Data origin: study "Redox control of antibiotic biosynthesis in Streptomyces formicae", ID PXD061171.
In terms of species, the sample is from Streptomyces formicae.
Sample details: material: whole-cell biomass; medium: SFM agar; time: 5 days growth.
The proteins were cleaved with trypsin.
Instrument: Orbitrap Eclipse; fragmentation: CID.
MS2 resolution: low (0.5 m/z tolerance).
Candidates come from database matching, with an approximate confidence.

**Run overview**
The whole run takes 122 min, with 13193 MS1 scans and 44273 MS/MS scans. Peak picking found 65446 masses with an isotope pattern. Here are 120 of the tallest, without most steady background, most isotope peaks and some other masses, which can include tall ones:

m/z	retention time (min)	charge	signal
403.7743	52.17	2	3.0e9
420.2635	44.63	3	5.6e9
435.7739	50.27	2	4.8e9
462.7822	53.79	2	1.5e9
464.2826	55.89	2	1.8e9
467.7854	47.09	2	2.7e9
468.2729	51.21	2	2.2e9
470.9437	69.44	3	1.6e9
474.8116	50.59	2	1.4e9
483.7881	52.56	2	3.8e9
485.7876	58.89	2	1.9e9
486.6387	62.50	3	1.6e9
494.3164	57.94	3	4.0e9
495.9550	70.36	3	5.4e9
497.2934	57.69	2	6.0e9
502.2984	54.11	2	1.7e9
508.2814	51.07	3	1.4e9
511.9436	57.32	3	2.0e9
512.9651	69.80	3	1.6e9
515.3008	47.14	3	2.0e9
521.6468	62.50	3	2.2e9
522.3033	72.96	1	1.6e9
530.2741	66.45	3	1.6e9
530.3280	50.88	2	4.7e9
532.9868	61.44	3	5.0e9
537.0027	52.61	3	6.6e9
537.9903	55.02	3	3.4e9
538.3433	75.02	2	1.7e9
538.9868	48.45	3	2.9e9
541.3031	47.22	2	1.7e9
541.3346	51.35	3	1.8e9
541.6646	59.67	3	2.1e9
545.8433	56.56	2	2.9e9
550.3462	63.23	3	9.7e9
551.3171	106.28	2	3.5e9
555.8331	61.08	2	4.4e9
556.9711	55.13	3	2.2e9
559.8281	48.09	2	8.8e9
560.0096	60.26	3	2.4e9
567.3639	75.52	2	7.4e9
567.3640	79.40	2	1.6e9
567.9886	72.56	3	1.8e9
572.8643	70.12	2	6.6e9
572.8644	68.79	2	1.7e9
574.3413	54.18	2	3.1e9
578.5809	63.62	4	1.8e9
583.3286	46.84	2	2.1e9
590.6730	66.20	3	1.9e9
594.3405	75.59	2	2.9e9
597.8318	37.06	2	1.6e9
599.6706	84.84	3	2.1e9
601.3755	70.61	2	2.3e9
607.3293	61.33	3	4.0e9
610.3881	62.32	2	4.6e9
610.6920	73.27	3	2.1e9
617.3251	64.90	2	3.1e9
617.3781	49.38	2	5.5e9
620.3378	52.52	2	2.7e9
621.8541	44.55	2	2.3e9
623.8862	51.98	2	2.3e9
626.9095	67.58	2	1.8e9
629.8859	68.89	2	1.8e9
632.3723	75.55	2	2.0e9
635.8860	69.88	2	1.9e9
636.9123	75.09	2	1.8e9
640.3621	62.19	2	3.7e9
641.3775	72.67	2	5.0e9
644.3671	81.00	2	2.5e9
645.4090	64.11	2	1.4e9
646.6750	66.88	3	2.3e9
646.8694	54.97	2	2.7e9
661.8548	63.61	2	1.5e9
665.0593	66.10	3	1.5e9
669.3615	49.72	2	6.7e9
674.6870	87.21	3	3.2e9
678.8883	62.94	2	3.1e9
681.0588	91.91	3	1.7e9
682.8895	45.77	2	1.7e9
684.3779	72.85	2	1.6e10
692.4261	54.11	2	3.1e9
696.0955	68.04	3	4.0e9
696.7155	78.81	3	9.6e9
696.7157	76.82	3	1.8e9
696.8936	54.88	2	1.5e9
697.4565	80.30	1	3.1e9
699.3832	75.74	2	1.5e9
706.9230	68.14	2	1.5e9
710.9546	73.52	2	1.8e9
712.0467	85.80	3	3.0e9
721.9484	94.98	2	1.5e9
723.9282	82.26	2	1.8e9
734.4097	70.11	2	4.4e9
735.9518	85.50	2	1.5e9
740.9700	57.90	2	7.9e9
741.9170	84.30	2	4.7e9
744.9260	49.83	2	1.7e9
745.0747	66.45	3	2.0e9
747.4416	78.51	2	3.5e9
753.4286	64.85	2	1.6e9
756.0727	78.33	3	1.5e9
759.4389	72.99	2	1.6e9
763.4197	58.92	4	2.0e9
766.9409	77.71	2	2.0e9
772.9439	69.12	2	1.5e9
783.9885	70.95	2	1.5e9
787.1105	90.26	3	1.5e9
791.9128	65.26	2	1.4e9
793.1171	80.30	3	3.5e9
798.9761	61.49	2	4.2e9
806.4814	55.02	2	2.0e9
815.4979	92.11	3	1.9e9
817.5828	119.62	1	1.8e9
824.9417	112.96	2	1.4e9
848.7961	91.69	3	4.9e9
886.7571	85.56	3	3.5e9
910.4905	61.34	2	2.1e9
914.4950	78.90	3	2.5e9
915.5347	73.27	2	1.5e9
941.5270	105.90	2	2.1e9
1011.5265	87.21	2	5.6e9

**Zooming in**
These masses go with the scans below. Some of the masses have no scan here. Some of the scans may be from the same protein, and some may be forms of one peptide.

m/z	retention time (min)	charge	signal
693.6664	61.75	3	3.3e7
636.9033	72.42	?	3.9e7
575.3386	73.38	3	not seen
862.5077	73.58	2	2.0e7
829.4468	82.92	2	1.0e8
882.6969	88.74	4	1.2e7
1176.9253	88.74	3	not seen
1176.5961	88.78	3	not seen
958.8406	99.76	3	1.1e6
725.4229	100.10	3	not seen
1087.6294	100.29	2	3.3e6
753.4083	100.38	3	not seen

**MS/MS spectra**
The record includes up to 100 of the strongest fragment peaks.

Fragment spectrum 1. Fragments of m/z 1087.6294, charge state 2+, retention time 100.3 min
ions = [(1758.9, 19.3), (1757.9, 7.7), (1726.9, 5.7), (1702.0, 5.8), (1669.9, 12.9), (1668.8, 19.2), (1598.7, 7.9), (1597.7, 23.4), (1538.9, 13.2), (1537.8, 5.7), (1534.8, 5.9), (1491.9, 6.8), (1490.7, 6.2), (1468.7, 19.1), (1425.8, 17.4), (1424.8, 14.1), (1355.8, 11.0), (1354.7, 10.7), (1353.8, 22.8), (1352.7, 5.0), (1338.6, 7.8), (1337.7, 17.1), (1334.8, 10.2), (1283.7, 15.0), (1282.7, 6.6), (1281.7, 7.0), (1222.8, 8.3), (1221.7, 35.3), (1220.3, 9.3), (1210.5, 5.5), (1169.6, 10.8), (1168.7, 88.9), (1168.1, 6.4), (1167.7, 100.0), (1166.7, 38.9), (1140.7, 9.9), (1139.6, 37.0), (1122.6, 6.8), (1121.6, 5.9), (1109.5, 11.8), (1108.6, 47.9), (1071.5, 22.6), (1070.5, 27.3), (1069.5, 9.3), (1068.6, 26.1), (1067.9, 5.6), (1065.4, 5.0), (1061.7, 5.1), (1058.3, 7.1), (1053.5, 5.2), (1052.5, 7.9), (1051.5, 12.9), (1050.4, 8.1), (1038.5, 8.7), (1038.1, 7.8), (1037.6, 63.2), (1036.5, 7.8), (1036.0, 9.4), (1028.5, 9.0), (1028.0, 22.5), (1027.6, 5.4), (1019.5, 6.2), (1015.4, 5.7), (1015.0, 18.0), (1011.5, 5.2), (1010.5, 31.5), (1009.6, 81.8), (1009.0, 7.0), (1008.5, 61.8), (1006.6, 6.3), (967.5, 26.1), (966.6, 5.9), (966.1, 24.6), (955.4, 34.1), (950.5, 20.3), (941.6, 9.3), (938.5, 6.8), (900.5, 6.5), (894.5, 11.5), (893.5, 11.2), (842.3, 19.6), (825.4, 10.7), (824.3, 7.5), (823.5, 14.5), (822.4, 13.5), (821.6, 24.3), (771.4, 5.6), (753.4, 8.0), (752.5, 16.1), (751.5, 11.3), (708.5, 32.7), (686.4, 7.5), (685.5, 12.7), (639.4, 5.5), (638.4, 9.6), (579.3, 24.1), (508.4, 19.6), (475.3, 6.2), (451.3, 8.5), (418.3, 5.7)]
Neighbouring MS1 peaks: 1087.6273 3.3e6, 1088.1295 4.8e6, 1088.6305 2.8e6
Peptide: [TMTpro]-LGYLAADPAVVDAVQLVR (fairly confident)
Annotation: y(6) = 685.5 | y(11) = 1166.7 | y(12) = 1281.7 | y(13) = 1352.7 | b(1) = 418.3 | b(2) = 475.3 | b(3) = 638.4 | b(4) = 751.5 | b(6) = 893.5 | b(7) = 1008.5 | y(13)-H2O = 1334.8 | y(12) 13C = 1282.7

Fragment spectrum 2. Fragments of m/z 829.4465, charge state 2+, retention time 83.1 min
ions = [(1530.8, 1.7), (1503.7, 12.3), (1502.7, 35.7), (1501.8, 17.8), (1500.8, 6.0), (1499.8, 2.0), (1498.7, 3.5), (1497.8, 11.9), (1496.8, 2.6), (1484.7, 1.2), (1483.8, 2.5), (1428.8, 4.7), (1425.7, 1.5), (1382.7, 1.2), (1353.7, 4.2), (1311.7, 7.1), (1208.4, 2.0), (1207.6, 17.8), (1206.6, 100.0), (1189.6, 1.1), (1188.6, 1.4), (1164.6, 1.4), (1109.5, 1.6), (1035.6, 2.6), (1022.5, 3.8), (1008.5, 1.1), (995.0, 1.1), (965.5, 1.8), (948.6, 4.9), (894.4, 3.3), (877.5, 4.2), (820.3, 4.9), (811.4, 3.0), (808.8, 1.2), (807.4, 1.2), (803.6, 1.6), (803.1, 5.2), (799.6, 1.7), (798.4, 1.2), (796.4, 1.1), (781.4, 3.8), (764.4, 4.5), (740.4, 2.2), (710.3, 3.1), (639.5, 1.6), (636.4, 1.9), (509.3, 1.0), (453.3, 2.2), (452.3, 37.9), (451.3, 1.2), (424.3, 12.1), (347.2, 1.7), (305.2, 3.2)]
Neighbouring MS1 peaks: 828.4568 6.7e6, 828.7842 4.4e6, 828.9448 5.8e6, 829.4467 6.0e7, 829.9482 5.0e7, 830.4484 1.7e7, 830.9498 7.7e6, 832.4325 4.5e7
Peptide: [TMTpro]-FPSGALASFEATR (confident)
Annotation: y(3) = 347.2 | y(6) = 710.3 | y(7) = 781.4 | y(8) = 894.4 | y(10) = 1022.5 | y(12) = 1206.6 | b(1) = 452.3 | b(6) = 877.5 | b(7) = 948.6 | b(8) = 1035.6 | b(10) = 1311.7 | b(12) = 1483.8 | y(12)-H2O = 1188.6 | b(9)-H2O = 1164.6 | a(1) = 424.3 | p-H2O²⁺ = 820.3 | b(1) 13C = 453.3 | y(12) 13C = 1207.6 | b(12) 13C = 1484.7

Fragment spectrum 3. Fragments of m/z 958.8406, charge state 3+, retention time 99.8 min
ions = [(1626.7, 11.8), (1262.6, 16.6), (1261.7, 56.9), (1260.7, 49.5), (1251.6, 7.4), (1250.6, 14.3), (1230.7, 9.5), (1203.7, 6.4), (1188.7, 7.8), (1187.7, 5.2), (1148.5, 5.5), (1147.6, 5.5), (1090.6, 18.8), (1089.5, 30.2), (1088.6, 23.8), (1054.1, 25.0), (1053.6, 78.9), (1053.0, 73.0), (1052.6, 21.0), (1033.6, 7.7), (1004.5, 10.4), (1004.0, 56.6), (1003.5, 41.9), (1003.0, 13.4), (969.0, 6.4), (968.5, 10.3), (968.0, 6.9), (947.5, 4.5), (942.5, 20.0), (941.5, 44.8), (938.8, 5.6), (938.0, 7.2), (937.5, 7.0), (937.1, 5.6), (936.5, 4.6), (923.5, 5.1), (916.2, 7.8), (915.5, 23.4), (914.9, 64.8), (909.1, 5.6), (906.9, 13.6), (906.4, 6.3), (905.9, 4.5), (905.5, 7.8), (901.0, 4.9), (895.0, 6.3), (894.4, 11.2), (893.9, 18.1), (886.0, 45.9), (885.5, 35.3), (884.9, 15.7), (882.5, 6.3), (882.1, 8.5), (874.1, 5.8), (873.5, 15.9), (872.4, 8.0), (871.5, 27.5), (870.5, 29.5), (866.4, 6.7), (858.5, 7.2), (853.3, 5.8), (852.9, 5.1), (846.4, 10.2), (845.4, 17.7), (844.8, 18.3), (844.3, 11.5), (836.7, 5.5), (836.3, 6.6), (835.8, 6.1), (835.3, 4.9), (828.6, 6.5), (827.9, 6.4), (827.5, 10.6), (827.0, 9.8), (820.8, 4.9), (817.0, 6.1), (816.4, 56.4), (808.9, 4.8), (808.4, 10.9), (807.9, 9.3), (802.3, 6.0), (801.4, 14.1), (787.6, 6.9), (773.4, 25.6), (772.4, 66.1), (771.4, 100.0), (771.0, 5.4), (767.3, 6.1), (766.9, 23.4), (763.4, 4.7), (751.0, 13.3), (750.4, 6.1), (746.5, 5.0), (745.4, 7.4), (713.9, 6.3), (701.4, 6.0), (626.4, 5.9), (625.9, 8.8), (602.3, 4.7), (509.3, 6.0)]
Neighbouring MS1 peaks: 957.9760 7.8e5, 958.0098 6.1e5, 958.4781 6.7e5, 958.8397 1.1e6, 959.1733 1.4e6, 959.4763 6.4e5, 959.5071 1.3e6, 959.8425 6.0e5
Peptide: [TMTpro]-EAEGVELDIPAATSVFAVPLGEEAR (fairly confident)
Annotation: y(7) = 771.4 | y(8) = 870.5 | y(9) = 941.5 | y(10) = 1088.6 | y(11) = 1187.7 | y(16)²⁺ = 808.4 | b(8) = 1147.6 | b(9) = 1260.7 | b(13)²⁺ = 801.4 | b(14)²⁺ = 844.8 | b(15)²⁺ = 893.9 | b(17)²⁺ = 1003.0 | b(18)²⁺ = 1053.0 | b(22)²⁺ = 1250.6 | y(9)-H2O = 923.5 | b(15)-H2O²⁺ = 884.9 | y(9) 13C = 942.5

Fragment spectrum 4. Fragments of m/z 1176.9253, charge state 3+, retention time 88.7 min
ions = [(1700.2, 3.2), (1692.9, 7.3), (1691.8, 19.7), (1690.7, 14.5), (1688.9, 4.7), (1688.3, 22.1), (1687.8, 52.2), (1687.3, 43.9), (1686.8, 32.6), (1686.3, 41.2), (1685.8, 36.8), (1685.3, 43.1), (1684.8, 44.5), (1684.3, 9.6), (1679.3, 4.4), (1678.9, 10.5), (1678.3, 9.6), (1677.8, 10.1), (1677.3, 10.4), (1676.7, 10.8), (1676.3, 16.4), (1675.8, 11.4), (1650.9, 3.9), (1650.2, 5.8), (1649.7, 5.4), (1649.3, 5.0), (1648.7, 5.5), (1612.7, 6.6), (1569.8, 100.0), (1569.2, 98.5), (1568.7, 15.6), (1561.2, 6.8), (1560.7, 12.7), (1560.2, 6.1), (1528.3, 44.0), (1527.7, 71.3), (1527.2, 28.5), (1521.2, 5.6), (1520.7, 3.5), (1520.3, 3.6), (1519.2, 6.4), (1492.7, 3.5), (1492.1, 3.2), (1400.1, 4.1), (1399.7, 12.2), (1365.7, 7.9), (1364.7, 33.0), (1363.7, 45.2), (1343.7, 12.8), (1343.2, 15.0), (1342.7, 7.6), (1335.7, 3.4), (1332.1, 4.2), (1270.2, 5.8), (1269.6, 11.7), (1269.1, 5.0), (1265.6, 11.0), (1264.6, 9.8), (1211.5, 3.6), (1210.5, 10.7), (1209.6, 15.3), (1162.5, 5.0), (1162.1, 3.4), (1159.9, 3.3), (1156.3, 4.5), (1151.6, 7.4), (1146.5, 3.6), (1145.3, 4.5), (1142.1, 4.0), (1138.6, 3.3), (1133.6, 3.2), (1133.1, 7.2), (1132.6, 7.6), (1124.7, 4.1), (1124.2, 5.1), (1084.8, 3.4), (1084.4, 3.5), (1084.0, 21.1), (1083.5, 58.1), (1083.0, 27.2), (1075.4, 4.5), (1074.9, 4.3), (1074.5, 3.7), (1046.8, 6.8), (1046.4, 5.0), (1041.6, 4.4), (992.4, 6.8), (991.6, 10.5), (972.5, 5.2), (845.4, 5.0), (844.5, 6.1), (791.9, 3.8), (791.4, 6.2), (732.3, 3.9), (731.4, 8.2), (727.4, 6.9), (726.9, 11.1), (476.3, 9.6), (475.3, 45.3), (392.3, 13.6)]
Peptide: [TMTpro]-SPGGQLFC[Carbamidomethyl]LVPWN[Deamidated]GEESRPAPVTGPDGATAR (fairly confident)
Annotation: y(5) = 475.3 | y(11) = 1041.6 | y(13) = 1209.6 | y(15)²⁺ = 726.9 | y(16)²⁺ = 791.4 | y(21)²⁺ = 1083.5 | y(22)²⁺ = 1133.1 | y(24)²⁺ = 1269.6 | y(26)²⁺ = 1399.7 | y(29)²⁺ = 1520.7 | y(30)²⁺ = 1569.2 | b(1) = 392.3 | b(5) = 731.4 | b(6) = 844.5 | b(7) = 991.6 | b(9) = 1264.6 | b(10) = 1363.7 | b(22)²⁺ = 1342.7 | b(26)²⁺ = 1527.7 | y(30)-NH3²⁺ or y(30)-H2O²⁺ = 1560.7 | y(5) 13C = 476.3 | b(5) 13C = 732.3 | b(7) 13C = 992.4 | y(13) 13C = 1210.5 | b(10) 13C = 1364.7

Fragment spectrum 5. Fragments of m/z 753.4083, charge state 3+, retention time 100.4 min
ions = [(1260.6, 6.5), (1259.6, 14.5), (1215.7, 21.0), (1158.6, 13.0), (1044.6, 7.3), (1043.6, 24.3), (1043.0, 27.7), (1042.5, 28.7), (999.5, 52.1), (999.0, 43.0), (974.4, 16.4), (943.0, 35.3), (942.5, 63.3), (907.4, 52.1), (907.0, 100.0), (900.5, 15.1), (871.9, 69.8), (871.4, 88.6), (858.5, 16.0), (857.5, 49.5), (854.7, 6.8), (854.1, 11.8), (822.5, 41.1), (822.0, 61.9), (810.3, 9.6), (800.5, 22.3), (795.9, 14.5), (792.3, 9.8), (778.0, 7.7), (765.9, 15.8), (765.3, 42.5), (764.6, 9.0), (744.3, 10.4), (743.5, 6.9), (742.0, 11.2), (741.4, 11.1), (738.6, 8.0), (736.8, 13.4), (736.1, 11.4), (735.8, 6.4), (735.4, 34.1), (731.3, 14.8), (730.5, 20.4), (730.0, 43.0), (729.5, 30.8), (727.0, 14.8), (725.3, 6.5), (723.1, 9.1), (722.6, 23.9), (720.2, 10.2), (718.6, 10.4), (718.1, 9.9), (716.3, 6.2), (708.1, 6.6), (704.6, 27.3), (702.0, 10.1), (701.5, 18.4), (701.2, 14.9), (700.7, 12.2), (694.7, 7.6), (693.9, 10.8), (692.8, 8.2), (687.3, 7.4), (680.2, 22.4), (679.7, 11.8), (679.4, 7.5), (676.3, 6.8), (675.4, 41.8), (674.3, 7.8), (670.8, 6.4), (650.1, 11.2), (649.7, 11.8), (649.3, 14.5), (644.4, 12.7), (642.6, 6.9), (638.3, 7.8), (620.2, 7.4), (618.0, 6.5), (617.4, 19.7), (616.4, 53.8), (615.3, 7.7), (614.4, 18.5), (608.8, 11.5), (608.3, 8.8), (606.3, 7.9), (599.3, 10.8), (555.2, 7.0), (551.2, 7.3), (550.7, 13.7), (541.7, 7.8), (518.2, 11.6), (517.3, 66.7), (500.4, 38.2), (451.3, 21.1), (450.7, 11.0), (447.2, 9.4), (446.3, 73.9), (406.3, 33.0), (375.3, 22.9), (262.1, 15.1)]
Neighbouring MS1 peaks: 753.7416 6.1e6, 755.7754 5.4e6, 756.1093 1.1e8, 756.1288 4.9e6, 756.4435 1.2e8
Peptide: [TMTpro]-TPGDPQVTDWGALVAAISR (confident)
Annotation: y(2) = 262.1 | y(3) = 375.3 | y(4) = 446.3 | y(5) = 517.3 | y(6) = 616.4 | y(7) = 729.5 | y(8) = 800.5 | y(9) = 857.5 | y(11) = 1158.6 | y(12) = 1259.6 | y(13)²⁺ = 680.2 | y(15)²⁺ = 792.3 | b(1) = 406.3 | b(4) = 675.4 | b(6) = 900.5 | b(7) = 999.5 | b(9) = 1215.7 | b(9)²⁺ = 608.3 | b(10)²⁺ = 701.5 | b(11)²⁺ = 730.0 | b(12)²⁺ = 765.3 | b(13)²⁺ = 822.0 | b(14)²⁺ = 871.4 | b(15)²⁺ = 907.0 | b(16)²⁺ = 942.5 | b(17)²⁺ = 999.0 | b(18)²⁺ = 1042.5 | b(9)-H2O²⁺ or y(6)-NH3 = 599.3 | y(4) 13C = 447.2 | y(5) 13C = 518.2 | y(6) 13C = 617.4 | b(4) 13C = 676.3 | y(9) 13C = 858.5 | y(12) 13C = 1260.6

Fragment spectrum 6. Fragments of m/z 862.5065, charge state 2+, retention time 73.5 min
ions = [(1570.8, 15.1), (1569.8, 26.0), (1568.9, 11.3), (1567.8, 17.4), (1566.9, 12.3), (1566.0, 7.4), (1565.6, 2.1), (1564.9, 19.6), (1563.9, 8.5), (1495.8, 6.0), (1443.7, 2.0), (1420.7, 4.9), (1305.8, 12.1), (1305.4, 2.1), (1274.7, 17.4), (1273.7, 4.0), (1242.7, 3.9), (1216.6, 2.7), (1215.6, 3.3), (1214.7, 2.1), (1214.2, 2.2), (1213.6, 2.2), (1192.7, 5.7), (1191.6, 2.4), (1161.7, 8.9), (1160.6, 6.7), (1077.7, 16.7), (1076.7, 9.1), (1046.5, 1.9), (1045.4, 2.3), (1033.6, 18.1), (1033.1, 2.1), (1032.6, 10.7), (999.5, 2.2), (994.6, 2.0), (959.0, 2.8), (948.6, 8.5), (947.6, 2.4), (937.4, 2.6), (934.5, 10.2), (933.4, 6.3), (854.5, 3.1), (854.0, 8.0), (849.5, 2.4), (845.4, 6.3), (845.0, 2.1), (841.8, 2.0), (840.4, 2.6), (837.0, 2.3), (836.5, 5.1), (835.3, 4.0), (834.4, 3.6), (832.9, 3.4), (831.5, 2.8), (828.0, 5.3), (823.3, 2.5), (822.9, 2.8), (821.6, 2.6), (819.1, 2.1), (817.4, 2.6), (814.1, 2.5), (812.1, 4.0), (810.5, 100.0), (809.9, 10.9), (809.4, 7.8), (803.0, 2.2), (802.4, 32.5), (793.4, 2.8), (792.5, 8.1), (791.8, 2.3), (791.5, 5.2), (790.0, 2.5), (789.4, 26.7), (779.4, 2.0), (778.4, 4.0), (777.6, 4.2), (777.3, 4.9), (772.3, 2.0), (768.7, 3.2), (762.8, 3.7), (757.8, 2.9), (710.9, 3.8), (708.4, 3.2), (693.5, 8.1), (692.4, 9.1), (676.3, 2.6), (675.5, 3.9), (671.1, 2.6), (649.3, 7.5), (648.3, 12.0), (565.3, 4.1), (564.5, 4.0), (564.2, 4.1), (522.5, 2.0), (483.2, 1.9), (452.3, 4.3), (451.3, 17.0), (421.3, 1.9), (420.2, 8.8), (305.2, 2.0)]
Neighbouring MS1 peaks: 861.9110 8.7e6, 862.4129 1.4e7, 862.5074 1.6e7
Peptide: [TMTpro]-DLDEGVVQLK[TMTpro] (fairly confident)
Annotation: y(1) = 451.3 | y(3) = 692.4 | y(4) = 791.5 | y(6) = 947.6 | y(7) = 1076.7 | b(1) = 420.2 | b(3) = 648.3 | b(5) = 834.4 | b(6) = 933.4 | b(7) = 1032.6 | b(8) = 1160.6 | b(9) = 1273.7 | b(1) 13C = 421.3 | y(1) 13C = 452.3

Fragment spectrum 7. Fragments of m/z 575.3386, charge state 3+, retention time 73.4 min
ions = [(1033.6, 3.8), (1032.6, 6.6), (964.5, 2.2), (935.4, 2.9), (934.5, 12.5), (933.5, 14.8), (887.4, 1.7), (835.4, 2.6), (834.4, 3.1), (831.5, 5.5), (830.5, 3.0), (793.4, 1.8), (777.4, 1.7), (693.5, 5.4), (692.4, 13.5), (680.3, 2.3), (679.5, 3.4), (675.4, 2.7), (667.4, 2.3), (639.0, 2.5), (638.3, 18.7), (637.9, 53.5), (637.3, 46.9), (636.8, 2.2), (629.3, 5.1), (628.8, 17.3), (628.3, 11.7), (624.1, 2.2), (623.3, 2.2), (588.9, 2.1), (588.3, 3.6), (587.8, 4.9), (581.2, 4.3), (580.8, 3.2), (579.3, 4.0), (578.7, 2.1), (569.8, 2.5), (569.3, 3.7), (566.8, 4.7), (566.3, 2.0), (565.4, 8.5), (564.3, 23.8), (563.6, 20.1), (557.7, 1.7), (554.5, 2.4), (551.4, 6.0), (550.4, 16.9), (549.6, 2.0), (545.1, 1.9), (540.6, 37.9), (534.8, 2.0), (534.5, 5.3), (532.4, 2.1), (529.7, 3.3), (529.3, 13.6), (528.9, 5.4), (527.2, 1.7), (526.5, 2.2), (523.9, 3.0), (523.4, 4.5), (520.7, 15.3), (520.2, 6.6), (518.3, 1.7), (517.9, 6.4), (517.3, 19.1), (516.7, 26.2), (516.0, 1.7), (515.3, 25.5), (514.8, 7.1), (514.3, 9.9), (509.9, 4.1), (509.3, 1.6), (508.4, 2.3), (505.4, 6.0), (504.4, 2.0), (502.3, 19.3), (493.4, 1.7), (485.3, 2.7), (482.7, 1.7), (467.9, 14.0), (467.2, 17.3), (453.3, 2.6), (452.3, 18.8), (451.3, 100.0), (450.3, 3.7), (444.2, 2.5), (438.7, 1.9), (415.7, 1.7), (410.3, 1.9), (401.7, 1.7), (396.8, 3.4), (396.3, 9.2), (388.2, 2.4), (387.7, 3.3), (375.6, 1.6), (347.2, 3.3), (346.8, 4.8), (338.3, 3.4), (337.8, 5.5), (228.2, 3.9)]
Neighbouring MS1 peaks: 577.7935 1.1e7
The same neutral mass as scan 6, in a different charge state and at about the same time. Shared peaks include scan 6's b(5), b(6), b(7), y(1) and y(3).
Peptide: [TMTpro]-DLDEGVVQLK[TMTpro] (fairly confident)
Annotation: y(1) = 451.3 | y(2) = 564.3 | y(3) = 692.4 | y(4)²⁺ = 396.3 | b(5) = 834.4 | b(6) = 933.5 | b(6)²⁺ = 467.2 | b(7) = 1032.6 | b(7)²⁺ = 516.7 | b(9)²⁺ = 637.3 | b(2)-H2O = 515.3 | b(9)-H2O²⁺ = 628.3 | a(2) = 505.4 | y(1) 13C = 452.3 | y(2) 13C = 565.4 | y(3) 13C = 693.5 | b(7) 13C = 1033.6

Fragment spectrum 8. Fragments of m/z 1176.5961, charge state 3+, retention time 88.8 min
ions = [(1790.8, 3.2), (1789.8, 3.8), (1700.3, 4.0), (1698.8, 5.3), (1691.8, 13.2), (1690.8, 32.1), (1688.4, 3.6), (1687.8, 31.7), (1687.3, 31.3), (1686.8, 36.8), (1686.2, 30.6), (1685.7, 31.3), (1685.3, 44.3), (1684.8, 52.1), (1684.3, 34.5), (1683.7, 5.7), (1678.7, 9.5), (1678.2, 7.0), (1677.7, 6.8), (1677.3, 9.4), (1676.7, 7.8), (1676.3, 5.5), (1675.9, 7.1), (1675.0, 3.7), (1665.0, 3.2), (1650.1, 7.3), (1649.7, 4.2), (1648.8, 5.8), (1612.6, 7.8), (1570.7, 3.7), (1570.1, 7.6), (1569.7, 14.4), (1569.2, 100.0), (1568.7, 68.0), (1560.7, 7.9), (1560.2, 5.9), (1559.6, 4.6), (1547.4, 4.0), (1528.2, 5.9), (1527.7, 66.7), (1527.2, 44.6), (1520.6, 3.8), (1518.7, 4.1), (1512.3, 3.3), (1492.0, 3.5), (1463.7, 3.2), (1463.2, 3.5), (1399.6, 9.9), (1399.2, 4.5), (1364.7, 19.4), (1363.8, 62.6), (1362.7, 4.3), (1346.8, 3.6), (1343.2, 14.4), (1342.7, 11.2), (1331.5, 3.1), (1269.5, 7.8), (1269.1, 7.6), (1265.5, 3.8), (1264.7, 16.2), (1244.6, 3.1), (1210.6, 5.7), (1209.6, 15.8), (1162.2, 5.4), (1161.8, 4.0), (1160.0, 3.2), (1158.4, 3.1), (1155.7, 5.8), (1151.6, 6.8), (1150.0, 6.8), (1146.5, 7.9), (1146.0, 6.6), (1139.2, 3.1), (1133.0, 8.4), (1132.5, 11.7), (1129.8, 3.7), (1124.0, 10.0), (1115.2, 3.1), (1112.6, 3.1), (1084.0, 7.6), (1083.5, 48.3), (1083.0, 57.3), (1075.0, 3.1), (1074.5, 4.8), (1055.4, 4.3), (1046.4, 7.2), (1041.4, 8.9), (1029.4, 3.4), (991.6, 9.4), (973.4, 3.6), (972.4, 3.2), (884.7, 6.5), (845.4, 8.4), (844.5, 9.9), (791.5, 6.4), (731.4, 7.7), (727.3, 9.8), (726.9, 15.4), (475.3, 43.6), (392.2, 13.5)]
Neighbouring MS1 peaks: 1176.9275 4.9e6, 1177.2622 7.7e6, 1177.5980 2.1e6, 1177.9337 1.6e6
Against scan 4, the neutral mass is about 0.99 Da lighter. The peaks in common include that scan's y(5), y(11), y(13), y(15)²⁺, y(16)²⁺, y(24)²⁺, y(26)²⁺ and y(30)²⁺.
Peptide: [TMTpro]-SPGGQLFC[Carbamidomethyl]LVPWNGEESRPAPVTGPDGATAR (confident)
Annotation: y(5) = 475.3 | y(9) = 845.4 | y(11) = 1041.4 | y(12) = 1112.6 | y(13) = 1209.6 | y(15)²⁺ = 726.9 | y(16)²⁺ = 791.5 | y(21)²⁺ = 1083.0 | y(22)²⁺ = 1132.5 | y(24)²⁺ = 1269.1 | y(26)²⁺ = 1399.6 | y(27)²⁺ = 1463.2 | y(30)²⁺ = 1569.2 | b(1) = 392.2 | b(5) = 731.4 | b(6) = 844.5 | b(7) = 991.6 | b(8) = 1151.6 | b(9) = 1264.7 | b(10) = 1363.8 | b(18)²⁺ = 1160.0 | b(26)²⁺ = 1527.7 | b(30)²⁺ = 1677.3 | b(10)-NH3 = 1346.8 | y(22)-NH3²⁺ or y(22)-H2O²⁺ = 1124.0 | y(13) 13C = 1210.6 | b(9) 13C = 1265.5 | b(10) 13C = 1364.7

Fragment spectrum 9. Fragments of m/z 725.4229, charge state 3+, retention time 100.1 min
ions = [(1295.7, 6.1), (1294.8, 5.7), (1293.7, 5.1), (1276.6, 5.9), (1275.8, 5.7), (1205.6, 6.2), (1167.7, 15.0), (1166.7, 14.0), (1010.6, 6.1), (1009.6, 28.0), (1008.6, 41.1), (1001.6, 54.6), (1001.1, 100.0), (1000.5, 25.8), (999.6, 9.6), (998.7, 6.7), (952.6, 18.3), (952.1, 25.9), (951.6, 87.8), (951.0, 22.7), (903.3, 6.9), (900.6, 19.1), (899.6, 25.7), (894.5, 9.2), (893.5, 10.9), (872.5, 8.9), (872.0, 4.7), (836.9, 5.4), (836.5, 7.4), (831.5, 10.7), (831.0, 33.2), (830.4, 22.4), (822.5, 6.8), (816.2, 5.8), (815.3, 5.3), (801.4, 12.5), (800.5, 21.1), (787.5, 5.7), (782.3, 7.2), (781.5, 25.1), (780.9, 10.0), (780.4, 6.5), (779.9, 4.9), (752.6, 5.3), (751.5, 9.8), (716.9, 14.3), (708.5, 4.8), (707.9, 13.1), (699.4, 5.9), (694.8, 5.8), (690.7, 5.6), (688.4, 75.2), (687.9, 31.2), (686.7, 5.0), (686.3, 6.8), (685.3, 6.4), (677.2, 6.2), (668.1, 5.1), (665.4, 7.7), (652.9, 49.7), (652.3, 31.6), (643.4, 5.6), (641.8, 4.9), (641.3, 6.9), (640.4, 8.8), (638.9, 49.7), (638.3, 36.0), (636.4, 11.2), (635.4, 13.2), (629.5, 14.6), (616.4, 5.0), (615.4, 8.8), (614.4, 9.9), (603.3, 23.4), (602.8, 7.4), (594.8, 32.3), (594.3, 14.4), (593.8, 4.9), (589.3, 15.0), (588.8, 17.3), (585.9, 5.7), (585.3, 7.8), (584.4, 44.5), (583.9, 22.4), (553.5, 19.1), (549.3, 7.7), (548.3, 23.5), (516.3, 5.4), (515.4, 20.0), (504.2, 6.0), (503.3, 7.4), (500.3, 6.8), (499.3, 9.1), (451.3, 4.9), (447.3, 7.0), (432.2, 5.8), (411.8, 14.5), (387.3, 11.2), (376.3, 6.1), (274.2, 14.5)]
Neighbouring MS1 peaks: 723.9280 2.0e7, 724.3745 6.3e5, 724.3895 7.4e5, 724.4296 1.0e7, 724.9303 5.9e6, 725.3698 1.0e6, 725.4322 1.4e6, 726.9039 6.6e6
Same neutral mass as scan 1, in a different charge state and at about the same time. The peaks in common include scan 1's b(4), b(6), b(7), y(6) and y(11).
Peptide: [TMTpro]-LGYLAADPAVVDAVQLVR (fairly confident)
Annotation: y(2) = 274.2 | y(3) = 387.3 | y(4) = 515.4 | y(5) = 614.4 | y(6) = 685.3 | y(7) = 800.5 | y(8) = 899.6 | y(9) = 998.7 | y(11) = 1166.7 | y(11)²⁺ = 583.9 | b(4) = 751.5 | b(5) = 822.5 | b(6) = 893.5 | b(7) = 1008.6 | b(8)²⁺ = 553.5 | b(9)²⁺ = 588.8 | b(10) = 1275.8 | b(11)²⁺ = 687.9 | b(13)²⁺ = 780.9 | b(14)²⁺ = 830.4 | b(16)²⁺ = 951.0 | b(17)²⁺ = 1001.1 | b(10)-H2O²⁺ = 629.5 | b(3) or b(10)²⁺ = 638.3 | y(4) 13C = 516.3 | b(4) 13C = 752.6 | y(7) 13C = 801.4 | b(7) 13C = 1009.6

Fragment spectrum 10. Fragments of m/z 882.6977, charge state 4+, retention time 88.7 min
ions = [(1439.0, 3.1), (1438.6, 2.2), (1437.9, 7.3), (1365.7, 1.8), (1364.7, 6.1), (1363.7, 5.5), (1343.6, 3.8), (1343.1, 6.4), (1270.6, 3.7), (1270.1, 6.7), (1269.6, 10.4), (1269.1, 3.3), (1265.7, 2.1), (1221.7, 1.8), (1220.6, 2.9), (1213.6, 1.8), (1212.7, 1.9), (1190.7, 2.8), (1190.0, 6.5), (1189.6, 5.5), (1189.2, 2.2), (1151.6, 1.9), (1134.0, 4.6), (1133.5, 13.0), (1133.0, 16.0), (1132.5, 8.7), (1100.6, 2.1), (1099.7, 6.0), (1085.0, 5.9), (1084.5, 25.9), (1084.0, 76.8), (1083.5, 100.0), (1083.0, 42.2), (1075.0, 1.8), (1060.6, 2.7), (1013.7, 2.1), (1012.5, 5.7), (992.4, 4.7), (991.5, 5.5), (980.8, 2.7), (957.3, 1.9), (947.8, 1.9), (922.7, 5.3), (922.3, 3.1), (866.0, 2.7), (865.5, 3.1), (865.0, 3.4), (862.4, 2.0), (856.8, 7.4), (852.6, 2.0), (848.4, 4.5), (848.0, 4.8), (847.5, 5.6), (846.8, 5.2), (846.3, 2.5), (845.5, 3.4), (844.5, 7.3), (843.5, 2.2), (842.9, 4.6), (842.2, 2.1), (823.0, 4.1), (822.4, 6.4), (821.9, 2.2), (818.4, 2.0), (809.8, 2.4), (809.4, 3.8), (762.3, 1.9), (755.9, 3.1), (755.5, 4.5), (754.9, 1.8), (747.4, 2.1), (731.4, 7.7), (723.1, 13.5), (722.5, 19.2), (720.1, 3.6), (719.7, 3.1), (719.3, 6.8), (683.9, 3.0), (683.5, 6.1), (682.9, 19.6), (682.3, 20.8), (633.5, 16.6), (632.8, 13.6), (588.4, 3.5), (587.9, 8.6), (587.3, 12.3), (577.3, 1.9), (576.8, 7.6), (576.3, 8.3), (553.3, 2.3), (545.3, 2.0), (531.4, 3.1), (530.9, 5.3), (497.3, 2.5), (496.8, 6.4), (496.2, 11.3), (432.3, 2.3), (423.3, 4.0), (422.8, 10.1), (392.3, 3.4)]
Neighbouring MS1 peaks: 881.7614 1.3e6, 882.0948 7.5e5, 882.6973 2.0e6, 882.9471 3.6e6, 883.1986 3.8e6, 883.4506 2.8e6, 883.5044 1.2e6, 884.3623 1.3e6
Same neutral mass as scan 8, at another charge and at about the same time. Recurring here: that scan's b(1), b(5), b(6), b(7), b(8), b(10) and y(24)²⁺.
Peptide: [TMTpro]-SPGGQLFC[Carbamidomethyl]LVPWNGEESRPAPVTGPDGATAR (fairly confident)
Annotation: y(21)²⁺ = 1083.5 | y(21)³⁺ = 722.5 | y(22)²⁺ = 1133.0 | y(23)²⁺ = 1189.2 | y(24)²⁺ = 1269.1 | b(1) = 392.3 | b(5) = 731.4 | b(6) = 844.5 | b(6)²⁺ = 422.8 | b(7) = 991.5 | b(7)²⁺ = 496.2 | b(8) = 1151.6 | b(8)²⁺ = 576.3 | b(9)²⁺ = 632.8 | b(10) = 1363.7 | b(10)²⁺ = 682.3 | b(8)-H2O = 1133.5

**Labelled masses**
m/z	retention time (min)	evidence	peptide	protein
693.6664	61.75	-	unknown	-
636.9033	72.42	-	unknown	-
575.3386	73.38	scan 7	[TMTpro]-DLDEGVVQLK[TMTpro]	hisS
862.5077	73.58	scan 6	[TMTpro]-DLDEGVVQLK[TMTpro]	hisS
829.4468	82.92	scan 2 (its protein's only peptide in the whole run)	[TMTpro]-FPSGALASFEATR	Oxidoreductase (A0A291QK96) (rests on one peptide)
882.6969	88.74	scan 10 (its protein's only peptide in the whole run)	[TMTpro]-SPGGQLFC[Carbamidomethyl]LVPWNGEESRPAPVTGPDGATAR	Glyoxalase PtlL in pentalenolactone biosynthesis (A0A291QLX5) (rests on one peptide)
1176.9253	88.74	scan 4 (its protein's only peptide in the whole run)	[TMTpro]-SPGGQLFC[Carbamidomethyl]LVPWN[Deamidated]GEESRPAPVTGPDGATAR	Glyoxalase PtlL in pentalenolactone biosynthesis (A0A291QLX5) (rests on one peptide)
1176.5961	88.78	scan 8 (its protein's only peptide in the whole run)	[TMTpro]-SPGGQLFC[Carbamidomethyl]LVPWNGEESRPAPVTGPDGATAR	Glyoxalase PtlL in pentalenolactone biosynthesis (A0A291QLX5) (rests on one peptide)
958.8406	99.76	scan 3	[TMTpro]-EAEGVELDIPAATSVFAVPLGEEAR	hisS
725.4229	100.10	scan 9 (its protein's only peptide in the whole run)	[TMTpro]-LGYLAADPAVVDAVQLVR	hisC (rests on one peptide)
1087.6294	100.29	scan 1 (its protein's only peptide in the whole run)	[TMTpro]-LGYLAADPAVVDAVQLVR	hisC (rests on one peptide)
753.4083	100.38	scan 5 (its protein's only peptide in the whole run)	[TMTpro]-TPGDPQVTDWGALVAAISR	Putative toxin (A0A291Q1M5) (rests on one peptide)

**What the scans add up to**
- Scans 3, 6 and 7: 2 peptides of Histidine--tRNA ligase (hisS, A0A291Q3K6). These scans cover residues 315-339 and 387-396 of its 421 residues.